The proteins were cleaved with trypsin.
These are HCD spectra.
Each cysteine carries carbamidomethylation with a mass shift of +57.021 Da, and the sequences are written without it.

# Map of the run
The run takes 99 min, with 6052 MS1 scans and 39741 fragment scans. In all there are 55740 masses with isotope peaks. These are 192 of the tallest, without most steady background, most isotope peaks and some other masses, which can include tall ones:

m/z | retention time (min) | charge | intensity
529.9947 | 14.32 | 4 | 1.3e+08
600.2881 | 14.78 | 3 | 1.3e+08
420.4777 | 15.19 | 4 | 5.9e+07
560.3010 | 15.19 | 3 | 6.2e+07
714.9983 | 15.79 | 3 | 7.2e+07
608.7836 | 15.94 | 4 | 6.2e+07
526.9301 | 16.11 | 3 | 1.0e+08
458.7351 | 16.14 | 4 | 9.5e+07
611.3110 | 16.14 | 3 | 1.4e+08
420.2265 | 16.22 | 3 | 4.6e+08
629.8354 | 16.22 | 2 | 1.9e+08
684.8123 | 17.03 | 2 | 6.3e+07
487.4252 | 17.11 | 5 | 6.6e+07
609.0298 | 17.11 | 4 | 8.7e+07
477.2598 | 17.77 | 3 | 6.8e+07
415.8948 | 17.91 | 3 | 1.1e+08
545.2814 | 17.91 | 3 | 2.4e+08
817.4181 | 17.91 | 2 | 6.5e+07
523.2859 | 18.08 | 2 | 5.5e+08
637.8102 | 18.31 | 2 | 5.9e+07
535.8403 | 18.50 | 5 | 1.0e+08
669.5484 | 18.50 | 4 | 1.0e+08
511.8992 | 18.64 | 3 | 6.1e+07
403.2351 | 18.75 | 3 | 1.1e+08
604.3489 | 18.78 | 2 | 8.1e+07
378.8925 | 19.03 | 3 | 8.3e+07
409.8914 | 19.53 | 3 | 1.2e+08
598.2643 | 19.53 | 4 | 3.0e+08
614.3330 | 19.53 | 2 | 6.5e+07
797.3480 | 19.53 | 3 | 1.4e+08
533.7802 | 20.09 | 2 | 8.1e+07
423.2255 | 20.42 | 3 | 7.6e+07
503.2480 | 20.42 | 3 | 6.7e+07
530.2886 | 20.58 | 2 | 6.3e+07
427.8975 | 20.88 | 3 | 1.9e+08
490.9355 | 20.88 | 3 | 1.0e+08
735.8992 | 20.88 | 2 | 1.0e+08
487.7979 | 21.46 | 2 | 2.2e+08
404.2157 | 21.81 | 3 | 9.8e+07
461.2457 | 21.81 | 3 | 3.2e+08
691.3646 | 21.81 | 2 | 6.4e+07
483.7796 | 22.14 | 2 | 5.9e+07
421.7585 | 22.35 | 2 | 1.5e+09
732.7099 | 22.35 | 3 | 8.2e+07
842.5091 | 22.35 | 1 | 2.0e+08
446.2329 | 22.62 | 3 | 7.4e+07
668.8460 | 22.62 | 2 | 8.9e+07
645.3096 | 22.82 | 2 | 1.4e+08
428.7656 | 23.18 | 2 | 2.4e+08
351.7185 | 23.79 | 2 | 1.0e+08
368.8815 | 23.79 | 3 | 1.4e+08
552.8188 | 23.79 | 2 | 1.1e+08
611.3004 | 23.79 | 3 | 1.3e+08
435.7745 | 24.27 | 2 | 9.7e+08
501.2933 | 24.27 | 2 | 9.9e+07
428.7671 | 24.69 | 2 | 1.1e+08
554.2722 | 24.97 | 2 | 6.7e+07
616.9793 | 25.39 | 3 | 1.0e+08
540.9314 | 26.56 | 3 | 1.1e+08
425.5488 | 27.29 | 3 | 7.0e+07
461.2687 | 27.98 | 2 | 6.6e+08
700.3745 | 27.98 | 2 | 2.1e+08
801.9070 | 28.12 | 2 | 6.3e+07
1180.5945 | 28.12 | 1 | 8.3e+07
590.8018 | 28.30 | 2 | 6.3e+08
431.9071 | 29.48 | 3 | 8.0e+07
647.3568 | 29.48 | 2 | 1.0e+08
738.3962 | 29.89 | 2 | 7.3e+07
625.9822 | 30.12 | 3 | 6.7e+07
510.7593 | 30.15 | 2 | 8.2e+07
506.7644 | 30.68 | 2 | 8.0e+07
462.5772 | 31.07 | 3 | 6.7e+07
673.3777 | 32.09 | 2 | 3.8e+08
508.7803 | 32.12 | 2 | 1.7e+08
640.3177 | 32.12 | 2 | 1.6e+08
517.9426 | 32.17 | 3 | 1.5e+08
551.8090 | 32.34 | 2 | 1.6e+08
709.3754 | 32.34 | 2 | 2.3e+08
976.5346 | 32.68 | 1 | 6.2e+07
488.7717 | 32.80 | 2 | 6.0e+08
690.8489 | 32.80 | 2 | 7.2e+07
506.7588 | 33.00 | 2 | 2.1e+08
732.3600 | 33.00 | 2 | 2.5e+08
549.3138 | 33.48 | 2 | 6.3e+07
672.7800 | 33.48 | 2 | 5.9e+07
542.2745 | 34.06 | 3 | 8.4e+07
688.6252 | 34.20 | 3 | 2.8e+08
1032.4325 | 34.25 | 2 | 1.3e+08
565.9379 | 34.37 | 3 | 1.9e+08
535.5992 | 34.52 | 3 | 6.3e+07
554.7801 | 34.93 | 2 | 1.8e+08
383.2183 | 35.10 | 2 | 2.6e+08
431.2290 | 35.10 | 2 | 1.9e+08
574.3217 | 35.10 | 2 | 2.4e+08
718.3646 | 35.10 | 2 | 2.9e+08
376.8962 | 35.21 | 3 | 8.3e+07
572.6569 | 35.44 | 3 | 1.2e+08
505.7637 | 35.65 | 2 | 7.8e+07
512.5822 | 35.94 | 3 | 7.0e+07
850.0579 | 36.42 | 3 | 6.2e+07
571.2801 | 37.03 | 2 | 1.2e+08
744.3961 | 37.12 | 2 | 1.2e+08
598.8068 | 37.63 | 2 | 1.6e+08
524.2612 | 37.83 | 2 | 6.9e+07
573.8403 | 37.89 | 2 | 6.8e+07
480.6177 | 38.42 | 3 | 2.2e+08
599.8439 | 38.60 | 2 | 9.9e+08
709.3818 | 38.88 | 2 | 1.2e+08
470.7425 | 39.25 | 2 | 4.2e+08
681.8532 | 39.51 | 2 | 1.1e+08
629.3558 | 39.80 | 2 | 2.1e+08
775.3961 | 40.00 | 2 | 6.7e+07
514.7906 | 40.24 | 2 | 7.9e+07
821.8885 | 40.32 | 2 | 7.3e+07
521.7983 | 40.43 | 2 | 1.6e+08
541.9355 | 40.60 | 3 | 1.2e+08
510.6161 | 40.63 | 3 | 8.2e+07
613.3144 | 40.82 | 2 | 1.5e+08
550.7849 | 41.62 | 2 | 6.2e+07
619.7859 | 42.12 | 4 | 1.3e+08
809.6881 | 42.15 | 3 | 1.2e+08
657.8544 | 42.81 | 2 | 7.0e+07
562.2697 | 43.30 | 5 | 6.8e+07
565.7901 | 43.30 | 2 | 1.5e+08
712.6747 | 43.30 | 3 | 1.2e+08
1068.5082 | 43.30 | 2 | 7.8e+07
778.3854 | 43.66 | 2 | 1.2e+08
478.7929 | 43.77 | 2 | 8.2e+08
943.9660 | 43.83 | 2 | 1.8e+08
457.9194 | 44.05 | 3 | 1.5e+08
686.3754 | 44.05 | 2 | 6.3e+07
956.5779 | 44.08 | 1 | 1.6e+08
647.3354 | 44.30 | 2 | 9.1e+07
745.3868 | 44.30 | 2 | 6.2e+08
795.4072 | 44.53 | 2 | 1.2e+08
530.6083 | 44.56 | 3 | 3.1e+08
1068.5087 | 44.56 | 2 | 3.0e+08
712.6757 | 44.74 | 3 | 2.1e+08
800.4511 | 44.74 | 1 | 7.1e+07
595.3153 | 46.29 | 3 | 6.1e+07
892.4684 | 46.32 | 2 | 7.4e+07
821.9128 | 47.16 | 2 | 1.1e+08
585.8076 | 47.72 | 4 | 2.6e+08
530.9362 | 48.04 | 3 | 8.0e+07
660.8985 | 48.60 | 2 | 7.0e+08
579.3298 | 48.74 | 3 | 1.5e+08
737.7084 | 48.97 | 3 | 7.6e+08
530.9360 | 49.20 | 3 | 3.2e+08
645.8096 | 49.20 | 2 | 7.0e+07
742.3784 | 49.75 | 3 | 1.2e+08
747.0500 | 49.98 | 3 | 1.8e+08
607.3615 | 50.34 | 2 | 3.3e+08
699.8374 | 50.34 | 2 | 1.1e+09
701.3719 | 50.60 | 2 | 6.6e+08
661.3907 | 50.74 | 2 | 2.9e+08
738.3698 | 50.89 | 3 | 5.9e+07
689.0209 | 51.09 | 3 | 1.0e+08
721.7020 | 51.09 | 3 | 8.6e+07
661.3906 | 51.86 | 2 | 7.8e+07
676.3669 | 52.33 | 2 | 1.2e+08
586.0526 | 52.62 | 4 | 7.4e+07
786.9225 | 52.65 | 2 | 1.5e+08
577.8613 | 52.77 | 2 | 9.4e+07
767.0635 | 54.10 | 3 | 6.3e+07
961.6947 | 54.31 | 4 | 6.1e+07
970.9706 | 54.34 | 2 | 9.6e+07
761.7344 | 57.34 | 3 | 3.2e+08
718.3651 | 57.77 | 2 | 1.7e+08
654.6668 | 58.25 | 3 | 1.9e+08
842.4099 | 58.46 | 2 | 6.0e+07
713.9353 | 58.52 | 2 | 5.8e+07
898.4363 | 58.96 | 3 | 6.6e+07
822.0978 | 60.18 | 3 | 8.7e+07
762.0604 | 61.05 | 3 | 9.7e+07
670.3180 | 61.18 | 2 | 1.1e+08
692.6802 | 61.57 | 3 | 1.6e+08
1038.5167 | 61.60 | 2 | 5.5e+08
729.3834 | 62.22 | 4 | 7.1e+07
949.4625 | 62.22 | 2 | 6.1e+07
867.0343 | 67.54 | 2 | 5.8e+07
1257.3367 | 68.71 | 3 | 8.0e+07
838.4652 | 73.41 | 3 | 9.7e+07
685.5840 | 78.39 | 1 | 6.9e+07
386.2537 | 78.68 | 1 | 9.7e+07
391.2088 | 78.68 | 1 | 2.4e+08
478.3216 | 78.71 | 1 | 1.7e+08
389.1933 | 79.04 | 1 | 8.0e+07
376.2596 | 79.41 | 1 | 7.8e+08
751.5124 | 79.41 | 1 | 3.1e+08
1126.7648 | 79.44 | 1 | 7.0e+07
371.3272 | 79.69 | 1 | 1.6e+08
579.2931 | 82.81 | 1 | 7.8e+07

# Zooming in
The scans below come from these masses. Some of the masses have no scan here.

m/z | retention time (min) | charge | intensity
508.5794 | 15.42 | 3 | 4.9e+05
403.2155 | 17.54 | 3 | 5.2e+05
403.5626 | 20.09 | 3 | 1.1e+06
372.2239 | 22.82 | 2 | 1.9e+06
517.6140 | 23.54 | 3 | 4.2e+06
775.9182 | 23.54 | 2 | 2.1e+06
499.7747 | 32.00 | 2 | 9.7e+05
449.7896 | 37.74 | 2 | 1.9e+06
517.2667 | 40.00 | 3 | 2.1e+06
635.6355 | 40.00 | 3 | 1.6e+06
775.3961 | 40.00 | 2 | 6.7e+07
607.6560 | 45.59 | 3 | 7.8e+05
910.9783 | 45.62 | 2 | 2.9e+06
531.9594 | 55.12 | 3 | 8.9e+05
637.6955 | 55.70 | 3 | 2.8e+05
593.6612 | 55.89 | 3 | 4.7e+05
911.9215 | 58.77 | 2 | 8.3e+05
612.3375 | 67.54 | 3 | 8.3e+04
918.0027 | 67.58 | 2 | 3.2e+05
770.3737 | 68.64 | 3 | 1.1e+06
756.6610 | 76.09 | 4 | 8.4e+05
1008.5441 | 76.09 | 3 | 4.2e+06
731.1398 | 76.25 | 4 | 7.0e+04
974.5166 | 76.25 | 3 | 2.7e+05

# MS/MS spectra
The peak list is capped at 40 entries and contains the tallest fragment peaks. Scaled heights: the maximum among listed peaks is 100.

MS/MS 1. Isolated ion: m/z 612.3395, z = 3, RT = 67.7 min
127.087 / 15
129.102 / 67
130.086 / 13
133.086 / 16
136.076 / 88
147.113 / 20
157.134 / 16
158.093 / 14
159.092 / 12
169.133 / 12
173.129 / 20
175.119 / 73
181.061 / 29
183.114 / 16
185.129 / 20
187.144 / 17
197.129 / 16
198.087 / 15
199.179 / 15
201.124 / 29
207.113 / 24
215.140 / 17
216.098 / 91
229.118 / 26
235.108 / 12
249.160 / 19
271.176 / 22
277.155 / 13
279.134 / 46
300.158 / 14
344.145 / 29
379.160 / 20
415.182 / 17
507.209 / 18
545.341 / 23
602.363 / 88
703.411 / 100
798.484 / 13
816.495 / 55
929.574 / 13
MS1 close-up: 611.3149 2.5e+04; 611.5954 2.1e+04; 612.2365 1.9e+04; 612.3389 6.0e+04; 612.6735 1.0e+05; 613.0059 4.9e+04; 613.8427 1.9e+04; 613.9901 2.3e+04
Best candidate: SQYLDDIAILTGGTVIR (90%)
Explained peaks: 136.076 -> immonium Y, 157.134 -> int(IA-CO), 158.093 -> y1-NH3, 173.129 -> int(TV-CO), 175.119 -> y1, 183.114 -> int(TV-H2O), 185.129 -> int(IA), 187.144 -> int(LT-CO), 197.129 -> int(LT-H2O), 198.087 -> b2-H2O, 201.124 -> int(TV), 215.140 -> int(LT), 216.098 -> b2, 229.118 -> int(LD), 249.160 -> int(YL-CO), 271.176 -> y2-NH3, 277.155 -> int(YL), 300.158 -> int(DIA), 344.145 -> int(LDD), 379.160 -> b3, 415.182 -> int(DDIA), 507.209 -> int(YLDD), 545.341 -> y5, 602.363 -> y6, 703.411 -> y7, 798.484 -> y8-H2O, 816.495 -> y8, 929.574 -> y9

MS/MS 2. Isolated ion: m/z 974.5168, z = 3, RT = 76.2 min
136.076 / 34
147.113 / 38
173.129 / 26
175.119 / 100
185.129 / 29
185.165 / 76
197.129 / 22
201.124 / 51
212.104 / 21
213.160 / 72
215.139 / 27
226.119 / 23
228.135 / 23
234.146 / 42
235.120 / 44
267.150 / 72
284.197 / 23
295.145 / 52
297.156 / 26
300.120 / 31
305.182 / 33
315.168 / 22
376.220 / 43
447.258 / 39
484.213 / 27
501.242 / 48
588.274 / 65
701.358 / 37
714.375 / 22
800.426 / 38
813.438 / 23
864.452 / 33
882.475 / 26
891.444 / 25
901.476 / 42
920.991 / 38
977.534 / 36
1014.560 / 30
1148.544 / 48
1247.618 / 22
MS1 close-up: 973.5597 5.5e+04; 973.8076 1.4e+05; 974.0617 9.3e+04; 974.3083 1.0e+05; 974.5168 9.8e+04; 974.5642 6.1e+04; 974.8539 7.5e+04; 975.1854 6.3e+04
Best candidate: VLTSETTVVLGFLNSLVGAESDELAAASK (90%)
Explained peaks: 147.113 -> y1, 185.165 -> a2, 213.160 -> b2, 228.135 -> int(VGA), 234.146 -> y2, 297.156 -> int(LNS-H2O), 305.182 -> y3, 315.168 -> int(LNS), 376.220 -> y4, 447.258 -> y5, 714.375 -> b7-H2O, 813.438 -> b8-H2O, 891.444 -> y9, 1148.544 -> y12, 1247.618 -> y13

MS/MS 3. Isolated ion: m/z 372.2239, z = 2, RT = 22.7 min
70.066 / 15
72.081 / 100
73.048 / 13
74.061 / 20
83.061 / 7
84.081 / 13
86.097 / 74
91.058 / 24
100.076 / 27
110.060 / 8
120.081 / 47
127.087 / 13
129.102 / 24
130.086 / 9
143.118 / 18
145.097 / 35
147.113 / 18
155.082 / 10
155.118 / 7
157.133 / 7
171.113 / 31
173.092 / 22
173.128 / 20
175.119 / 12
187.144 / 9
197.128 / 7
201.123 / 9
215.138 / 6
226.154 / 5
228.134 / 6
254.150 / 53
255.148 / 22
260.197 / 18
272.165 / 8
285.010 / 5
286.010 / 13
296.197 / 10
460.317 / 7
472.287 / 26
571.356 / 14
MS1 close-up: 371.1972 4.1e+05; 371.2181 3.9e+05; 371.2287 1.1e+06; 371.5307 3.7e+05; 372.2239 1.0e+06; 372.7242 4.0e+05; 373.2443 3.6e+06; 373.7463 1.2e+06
Best candidate: TAVLSPR (35%) / something else (65%)
Explained peaks: 70.066 -> immonium P, 72.081 -> immonium V, 74.061 -> a1, 86.097 -> immonium L/I, 143.118 -> int(AV-CO), 145.097 -> a2, 155.082 -> b2-H2O, 171.113 -> int(AV), 173.092 -> b2, 173.128 -> int(LS-CO), 175.119 -> y1, 201.123 -> int(LS), 228.134 -> y4-NH3^2, 254.150 -> b3-H2O, 255.148 -> y2-NH3, 472.287 -> y4, 571.356 -> y5

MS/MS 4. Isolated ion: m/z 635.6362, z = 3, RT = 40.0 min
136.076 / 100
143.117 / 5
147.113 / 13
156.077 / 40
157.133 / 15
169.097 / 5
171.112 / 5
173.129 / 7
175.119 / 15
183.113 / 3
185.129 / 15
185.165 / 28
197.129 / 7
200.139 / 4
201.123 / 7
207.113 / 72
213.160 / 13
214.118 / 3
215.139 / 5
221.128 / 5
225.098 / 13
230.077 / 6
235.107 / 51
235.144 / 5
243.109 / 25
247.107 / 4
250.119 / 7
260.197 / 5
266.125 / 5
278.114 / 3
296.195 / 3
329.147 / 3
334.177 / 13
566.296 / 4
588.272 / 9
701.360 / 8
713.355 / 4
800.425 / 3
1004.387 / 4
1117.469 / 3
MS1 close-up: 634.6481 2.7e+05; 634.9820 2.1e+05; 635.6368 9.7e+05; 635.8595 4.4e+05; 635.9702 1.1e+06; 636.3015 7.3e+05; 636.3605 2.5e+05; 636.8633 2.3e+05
Best candidate: AYVIVNDSCYHQLVSH (50%) / something else (50%)
Explained peaks: 136.076 -> immonium Y, 156.077 -> y1, 185.165 -> int(VI-CO), 207.113 -> a2, 213.160 -> int(VI), 214.118 -> int(VN), 225.098 -> y2-H2O, 230.077 -> int(ND), 235.107 -> b2, 243.109 -> y2, 266.125 -> int(HQ), 329.147 -> int(VND), 334.177 -> b3, 566.296 -> y5-NH3

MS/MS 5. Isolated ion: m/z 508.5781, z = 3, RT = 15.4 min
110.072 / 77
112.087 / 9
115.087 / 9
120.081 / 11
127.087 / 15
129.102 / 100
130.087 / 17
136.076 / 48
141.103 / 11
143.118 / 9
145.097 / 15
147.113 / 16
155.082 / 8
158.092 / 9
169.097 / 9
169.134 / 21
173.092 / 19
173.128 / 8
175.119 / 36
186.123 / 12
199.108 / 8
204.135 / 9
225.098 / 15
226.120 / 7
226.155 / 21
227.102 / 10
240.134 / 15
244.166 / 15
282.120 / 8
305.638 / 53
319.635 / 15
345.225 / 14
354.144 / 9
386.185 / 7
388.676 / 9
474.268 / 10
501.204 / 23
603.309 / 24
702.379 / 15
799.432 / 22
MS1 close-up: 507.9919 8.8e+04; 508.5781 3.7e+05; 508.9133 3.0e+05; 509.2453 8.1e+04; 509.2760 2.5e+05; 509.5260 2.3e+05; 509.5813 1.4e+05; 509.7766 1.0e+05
Best candidate: DRNDHSPVEEGIR (99%)
Explained peaks: 110.072 -> immonium H, 112.087 -> immonium R-NH3, 158.092 -> y1-NH3, 175.119 -> y1, 319.635 -> b5^2, 345.225 -> y3, 354.144 -> b6-H2O^2, 474.268 -> y4, 501.204 -> b4, 603.309 -> y5, 702.379 -> y6, 799.432 -> y7

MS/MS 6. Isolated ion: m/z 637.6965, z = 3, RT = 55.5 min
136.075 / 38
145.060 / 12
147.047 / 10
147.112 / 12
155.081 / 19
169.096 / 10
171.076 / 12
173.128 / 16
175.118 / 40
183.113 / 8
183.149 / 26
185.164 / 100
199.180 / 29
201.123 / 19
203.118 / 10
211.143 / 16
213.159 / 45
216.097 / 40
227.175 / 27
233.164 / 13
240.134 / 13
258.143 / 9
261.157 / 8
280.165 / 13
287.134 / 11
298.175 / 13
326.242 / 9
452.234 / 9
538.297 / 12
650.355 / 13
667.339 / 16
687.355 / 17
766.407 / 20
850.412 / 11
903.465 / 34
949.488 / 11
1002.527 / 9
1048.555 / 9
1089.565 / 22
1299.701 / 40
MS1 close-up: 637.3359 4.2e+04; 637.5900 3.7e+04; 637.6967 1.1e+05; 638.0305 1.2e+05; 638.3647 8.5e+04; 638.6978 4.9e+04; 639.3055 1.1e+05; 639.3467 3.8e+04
Best candidate: VILSGAAPLSVHVESYLR (99%)
Explained peaks: 136.075 -> immonium Y, 145.060 -> int(SG), 169.096 -> int(AP), 173.128 -> int(LS-CO), 175.118 -> y1, 183.113 -> int(LS-H2O), 183.149 -> int(PL-CO), 185.164 -> a2, 199.180 -> int(IL-CO), 201.123 -> int(LS), 211.143 -> int(PL), 213.159 -> b2, 216.097 -> int(SGA), 227.175 -> int(IL), 240.134 -> int(AAP), 258.143 -> int(LSG), 280.165 -> int(PLS-H2O), 287.134 -> int(SGAA), 298.175 -> int(PLS), 326.242 -> b3, 452.234 -> y7^2, 538.297 -> y4, 650.355 -> y11^2, 667.339 -> y5, 766.407 -> y6, 903.465 -> y7, 1002.527 -> y8, 1089.565 -> y9, 1299.701 -> y11

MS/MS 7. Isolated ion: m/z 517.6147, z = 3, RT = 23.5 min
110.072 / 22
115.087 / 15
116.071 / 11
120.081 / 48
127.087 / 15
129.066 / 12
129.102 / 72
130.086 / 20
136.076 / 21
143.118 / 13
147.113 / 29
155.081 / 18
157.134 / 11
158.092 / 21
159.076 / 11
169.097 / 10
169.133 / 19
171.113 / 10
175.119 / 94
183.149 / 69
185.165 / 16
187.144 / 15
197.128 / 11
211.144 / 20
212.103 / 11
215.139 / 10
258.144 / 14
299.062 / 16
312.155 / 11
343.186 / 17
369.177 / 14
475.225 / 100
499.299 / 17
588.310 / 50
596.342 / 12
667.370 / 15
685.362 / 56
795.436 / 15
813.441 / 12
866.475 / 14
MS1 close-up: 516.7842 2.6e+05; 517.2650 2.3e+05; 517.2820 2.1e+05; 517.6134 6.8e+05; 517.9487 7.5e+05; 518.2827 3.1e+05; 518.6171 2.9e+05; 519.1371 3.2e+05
Best candidate: KVGPVDAAGAPLGAGDR (90%)
Explained peaks: 127.087 -> int(GP-CO), 129.066 -> int(AG), 143.118 -> int(LG-CO), 155.081 -> int(GP), 158.092 -> y1-NH3, 169.097 -> int(AP), 169.133 -> int(PV-CO), 171.113 -> int(LG), 175.119 -> y1, 197.128 -> int(PV), 211.144 -> b2-NH3, 312.155 -> int(PVD), 343.186 -> y7^2, 369.177 -> int(GPVD), 475.225 -> y5, 588.310 -> y6, 596.342 -> b6, 685.362 -> y7, 795.436 -> b9, 866.475 -> b10

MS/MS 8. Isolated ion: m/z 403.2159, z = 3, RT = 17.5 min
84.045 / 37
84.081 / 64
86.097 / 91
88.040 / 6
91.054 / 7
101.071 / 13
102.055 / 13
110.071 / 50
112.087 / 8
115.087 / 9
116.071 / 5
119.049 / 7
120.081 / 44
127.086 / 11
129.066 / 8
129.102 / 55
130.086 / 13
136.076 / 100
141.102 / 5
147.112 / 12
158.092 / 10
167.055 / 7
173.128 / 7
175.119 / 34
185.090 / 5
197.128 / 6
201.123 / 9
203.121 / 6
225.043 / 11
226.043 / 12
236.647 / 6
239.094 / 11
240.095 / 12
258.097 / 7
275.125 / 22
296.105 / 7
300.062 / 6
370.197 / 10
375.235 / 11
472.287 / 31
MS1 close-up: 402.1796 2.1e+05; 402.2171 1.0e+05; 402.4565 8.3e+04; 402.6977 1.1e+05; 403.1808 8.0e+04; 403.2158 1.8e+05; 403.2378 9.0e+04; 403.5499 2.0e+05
Best candidate: HHIQGYPSIR (90%)
Explained peaks: 84.045 -> immonium Q-NH3, 86.097 -> immonium L/I, 101.071 -> immonium Q, 110.071 -> immonium H, 112.087 -> immonium R-NH3, 136.076 -> immonium Y, 158.092 -> y1-NH3, 173.128 -> int(SI-CO), 175.119 -> y1, 185.090 -> int(PS), 201.123 -> int(SI), 236.647 -> y4^2, 275.125 -> b2, 370.197 -> b3-H2O, 375.235 -> y3, 472.287 -> y4

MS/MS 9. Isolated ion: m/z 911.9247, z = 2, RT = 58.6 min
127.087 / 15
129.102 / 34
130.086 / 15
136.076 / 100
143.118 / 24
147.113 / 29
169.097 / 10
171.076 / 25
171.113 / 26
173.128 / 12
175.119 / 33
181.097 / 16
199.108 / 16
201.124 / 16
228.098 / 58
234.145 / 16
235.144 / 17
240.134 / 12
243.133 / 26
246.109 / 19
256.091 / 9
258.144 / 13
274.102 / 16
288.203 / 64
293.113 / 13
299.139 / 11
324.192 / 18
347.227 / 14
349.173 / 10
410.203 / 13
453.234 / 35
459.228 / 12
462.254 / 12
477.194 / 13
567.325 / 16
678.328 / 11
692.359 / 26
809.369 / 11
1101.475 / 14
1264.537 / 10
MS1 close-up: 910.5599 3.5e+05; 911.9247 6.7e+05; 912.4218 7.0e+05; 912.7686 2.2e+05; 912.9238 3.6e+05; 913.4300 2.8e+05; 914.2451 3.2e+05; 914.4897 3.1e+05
Best candidate: STGISLYYEMTDDSLK (95%)
Explained peaks: 129.102 -> y1-H2O, 130.086 -> y1-NH3, 136.076 -> immonium Y, 147.113 -> y1, 171.076 -> b2-H2O, 228.098 -> b3-H2O, 240.134 -> int(GIS-H2O), 246.109 -> b3, 258.144 -> int(GIS), 347.227 -> y3, 462.254 -> y4, 678.328 -> y6, 809.369 -> y7, 1101.475 -> y9, 1264.537 -> y10

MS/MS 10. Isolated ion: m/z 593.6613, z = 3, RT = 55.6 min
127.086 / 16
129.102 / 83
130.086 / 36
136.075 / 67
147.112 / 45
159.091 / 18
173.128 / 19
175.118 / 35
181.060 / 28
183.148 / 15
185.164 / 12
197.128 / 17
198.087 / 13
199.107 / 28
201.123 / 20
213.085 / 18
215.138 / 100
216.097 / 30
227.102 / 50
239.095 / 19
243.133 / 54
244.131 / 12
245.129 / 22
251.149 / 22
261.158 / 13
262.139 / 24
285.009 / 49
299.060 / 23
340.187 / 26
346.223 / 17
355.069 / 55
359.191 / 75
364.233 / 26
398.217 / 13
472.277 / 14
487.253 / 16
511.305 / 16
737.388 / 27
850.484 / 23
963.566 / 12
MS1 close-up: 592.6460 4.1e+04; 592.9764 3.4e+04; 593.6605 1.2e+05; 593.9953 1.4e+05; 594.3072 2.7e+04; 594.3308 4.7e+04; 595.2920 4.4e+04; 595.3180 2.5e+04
Best candidate: LESQPELFIHIIPDK (90%)
Explained peaks: 129.102 -> y1-H2O, 130.086 -> y1-NH3, 147.112 -> y1, 215.138 -> a2, 243.133 -> b2, 244.131 -> y2-H2O, 262.139 -> y2, 340.187 -> int(PEL), 359.191 -> y3, 364.233 -> int(IHI), 398.217 -> int(FIH), 472.277 -> y4, 487.253 -> int(PELF), 511.305 -> int(LFIH)

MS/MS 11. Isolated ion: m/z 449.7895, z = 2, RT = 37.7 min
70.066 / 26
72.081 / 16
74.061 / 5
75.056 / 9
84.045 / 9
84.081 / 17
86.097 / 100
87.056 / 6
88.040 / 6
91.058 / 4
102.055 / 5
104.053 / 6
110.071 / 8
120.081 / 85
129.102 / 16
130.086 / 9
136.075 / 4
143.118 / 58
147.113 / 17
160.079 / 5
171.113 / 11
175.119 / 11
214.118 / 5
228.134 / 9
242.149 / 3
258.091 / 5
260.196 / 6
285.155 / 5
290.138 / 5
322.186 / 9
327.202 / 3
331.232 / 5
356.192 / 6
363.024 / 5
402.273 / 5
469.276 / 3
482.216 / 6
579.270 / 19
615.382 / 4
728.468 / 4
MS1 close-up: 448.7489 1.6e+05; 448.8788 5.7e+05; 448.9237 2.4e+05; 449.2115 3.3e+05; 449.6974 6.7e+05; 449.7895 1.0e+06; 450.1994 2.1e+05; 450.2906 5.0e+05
Best candidate: GILNVAAIK (99%)
Explained peaks: 72.081 -> immonium V, 84.081 -> immonium K-NH3, 86.097 -> immonium L/I, 87.056 -> immonium N, 129.102 -> y1-H2O, 130.086 -> y1-NH3, 143.118 -> a2, 147.113 -> y1, 171.113 -> b2, 214.118 -> int(NV), 228.134 -> int(LN), 242.149 -> int(VAA), 260.196 -> y2, 285.155 -> int(NVA), 327.202 -> int(LNV), 331.232 -> y3, 356.192 -> int(NVAA), 402.273 -> y4, 615.382 -> y6, 728.468 -> y7

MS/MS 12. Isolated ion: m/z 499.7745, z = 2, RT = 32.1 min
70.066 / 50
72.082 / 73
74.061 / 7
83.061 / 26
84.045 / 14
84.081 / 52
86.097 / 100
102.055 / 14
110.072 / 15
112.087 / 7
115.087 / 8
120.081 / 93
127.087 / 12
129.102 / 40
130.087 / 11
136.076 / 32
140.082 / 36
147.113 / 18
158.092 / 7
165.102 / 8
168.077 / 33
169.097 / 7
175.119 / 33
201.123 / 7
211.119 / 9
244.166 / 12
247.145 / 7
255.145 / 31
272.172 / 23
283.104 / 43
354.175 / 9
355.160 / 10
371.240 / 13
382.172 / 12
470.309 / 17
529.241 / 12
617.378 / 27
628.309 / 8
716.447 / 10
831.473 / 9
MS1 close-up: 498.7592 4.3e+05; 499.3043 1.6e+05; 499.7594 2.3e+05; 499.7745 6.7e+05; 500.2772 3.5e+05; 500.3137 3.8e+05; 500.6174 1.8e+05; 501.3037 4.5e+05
Best candidate: QGD[Dehydrated]VFVVPR (55%) / something else (45%)
Explained peaks: 70.066 -> immonium P, 72.082 -> immonium V, 84.045 -> immonium Q-NH3, 112.087 -> immonium R-NH3, 120.081 -> immonium F, 158.092 -> a2, 168.077 -> b2-H2O, 175.119 -> y1, 247.145 -> int(VF), 255.145 -> y2-NH3, 272.172 -> y2, 283.104 -> b3, 354.175 -> a4, 371.240 -> y3, 382.172 -> b4, 470.309 -> y4, 529.241 -> b5, 617.378 -> y5, 628.309 -> b6, 716.447 -> y6

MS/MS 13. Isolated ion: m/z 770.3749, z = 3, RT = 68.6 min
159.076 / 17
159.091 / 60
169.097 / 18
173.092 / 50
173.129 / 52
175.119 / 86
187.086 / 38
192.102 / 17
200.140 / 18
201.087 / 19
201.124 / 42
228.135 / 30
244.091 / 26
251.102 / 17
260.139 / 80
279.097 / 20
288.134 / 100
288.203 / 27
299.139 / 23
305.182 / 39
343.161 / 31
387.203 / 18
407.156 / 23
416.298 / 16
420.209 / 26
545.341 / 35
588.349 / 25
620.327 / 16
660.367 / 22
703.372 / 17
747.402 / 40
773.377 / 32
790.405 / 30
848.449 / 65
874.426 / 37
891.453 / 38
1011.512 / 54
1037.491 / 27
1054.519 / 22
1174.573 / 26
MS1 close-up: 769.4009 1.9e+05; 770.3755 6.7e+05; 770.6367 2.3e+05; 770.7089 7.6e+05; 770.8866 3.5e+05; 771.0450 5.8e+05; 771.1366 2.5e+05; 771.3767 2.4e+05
Best candidate: not identified

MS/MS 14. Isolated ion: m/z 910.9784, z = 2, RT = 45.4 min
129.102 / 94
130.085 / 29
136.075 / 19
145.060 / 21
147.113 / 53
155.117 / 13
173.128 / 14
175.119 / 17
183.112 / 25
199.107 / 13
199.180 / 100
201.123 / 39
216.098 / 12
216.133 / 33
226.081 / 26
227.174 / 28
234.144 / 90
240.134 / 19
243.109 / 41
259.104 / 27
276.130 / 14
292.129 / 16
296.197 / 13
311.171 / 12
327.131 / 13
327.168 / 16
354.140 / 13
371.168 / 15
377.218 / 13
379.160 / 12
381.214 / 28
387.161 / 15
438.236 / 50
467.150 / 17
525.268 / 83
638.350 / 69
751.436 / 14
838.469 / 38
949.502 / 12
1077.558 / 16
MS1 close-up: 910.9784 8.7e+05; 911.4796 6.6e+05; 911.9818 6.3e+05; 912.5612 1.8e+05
Best candidate: LLSGNQNQQSILSGFSK (99%)
Explained peaks: 129.102 -> y1-H2O, 130.085 -> y1-NH3, 145.060 -> int(SG), 147.113 -> y1, 173.128 -> int(LS-CO), 183.112 -> int(LS-H2O), 199.180 -> a2, 201.123 -> int(LS), 216.098 -> int(QS), 216.133 -> y2-H2O, 227.174 -> b2, 234.144 -> y2, 243.109 -> int(NQ), 259.104 -> int(SGN), 292.129 -> int(SGF), 296.197 -> b3-H2O, 371.168 -> int(QNQ), 379.160 -> int(SGFS), 381.214 -> y3, 387.161 -> int(SGNQ), 438.236 -> y4, 525.268 -> y5, 638.350 -> y6, 751.436 -> y7, 838.469 -> y8, 949.502 -> y9-NH3, 1077.558 -> y10-NH3

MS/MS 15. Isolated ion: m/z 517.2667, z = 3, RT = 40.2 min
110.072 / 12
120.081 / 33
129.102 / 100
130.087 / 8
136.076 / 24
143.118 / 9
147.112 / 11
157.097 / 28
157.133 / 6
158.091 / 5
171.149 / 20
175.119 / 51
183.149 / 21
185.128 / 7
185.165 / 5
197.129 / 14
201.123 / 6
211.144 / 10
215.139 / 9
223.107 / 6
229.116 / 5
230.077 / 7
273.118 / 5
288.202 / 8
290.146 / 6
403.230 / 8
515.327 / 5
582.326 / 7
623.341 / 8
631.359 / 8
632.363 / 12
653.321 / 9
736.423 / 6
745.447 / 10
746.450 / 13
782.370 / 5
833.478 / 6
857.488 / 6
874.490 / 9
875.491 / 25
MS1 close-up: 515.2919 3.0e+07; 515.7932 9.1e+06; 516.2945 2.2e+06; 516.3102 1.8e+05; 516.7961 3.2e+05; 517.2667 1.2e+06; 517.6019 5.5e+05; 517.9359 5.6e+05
Best candidate: VPLSANVSESYLDR (99%)
Explained peaks: 136.076 -> immonium Y, 158.091 -> y1-NH3, 175.119 -> y1, 197.129 -> b2, 273.118 -> y2-NH3, 290.146 -> y2, 403.230 -> y3, 582.326 -> b6, 653.321 -> y5, 782.370 -> y6

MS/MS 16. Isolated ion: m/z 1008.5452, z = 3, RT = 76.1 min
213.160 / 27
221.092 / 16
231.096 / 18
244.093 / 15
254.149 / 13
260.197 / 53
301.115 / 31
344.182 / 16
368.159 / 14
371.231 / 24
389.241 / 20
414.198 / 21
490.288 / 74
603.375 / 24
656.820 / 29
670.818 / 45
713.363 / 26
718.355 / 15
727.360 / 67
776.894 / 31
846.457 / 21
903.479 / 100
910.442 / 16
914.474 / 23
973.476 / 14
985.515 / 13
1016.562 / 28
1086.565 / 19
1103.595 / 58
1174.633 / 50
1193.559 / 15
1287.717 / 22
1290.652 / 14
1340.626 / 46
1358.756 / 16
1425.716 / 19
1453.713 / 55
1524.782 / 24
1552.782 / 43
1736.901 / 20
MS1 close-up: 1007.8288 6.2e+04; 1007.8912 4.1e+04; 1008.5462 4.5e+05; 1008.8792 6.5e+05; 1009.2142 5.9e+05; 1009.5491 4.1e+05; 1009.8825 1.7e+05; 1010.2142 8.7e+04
Best candidate: YGFTAVDRPEGFLVLAIASLGNEITELK (99%)
Explained peaks: 213.160 -> int(LV), 221.092 -> b2, 231.096 -> int(TE), 244.093 -> int(NE), 260.197 -> y2, 301.115 -> int(GNE), 344.182 -> int(EIT), 368.159 -> b3, 371.231 -> y3-H2O, 389.241 -> y3, 414.198 -> int(LGNE), 490.288 -> y4, 603.375 -> y5, 670.818 -> b12^2, 718.355 -> b13-H2O^2, 727.360 -> b13^2, 776.894 -> b14^2, 846.457 -> y7, 903.479 -> y8, 910.442 -> b8, 1016.562 -> y9, 1086.565 -> y10-NH3, 1103.595 -> y10, 1174.633 -> y11, 1193.559 -> b11, 1287.717 -> y12, 1340.626 -> b12, 1358.756 -> y13, 1425.716 -> a13, 1453.713 -> b13, 1524.782 -> a14, 1552.782 -> b14, 1736.901 -> b16

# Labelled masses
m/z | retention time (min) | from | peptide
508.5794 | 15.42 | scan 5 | DRNDHSPVEEGIR
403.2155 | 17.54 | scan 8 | HHIQGYPSIR
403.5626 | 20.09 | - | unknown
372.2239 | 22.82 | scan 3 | TAVLSPR (only a guess)
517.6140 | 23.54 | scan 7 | KVGPVDAAGAPLGAGDR
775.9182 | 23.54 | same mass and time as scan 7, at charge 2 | KVGPVDAAGAPLGAGDR
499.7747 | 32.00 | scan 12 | QGD[Dehydrated]VFVVPR (uncertain)
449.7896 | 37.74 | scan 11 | GILNVAAIK
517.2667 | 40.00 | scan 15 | VPLSANVSESYLDR
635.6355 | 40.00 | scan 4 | AYVIVNDSCYHQLVSH (uncertain)
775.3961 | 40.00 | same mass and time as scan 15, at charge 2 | VPLSANVSESYLDR
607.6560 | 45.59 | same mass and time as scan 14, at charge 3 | LLSGNQNQQSILSGFSK
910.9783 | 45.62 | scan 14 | LLSGNQNQQSILSGFSK
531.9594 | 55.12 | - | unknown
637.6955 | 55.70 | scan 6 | VILSGAAPLSVHVESYLR
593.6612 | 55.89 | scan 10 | LESQPELFIHIIPDK
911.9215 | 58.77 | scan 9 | STGISLYYEMTDDSLK
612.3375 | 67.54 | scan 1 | SQYLDDIAILTGGTVIR
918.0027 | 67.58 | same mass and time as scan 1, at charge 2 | SQYLDDIAILTGGTVIR
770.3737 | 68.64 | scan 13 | unknown
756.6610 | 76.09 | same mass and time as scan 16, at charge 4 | YGFTAVDRPEGFLVLAIASLGNEITELK
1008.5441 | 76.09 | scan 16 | YGFTAVDRPEGFLVLAIASLGNEITELK
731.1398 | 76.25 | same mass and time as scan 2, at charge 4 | VLTSETTVVLGFLNSLVGAESDELAAASK
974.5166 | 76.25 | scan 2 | VLTSETTVVLGFLNSLVGAESDELAAASK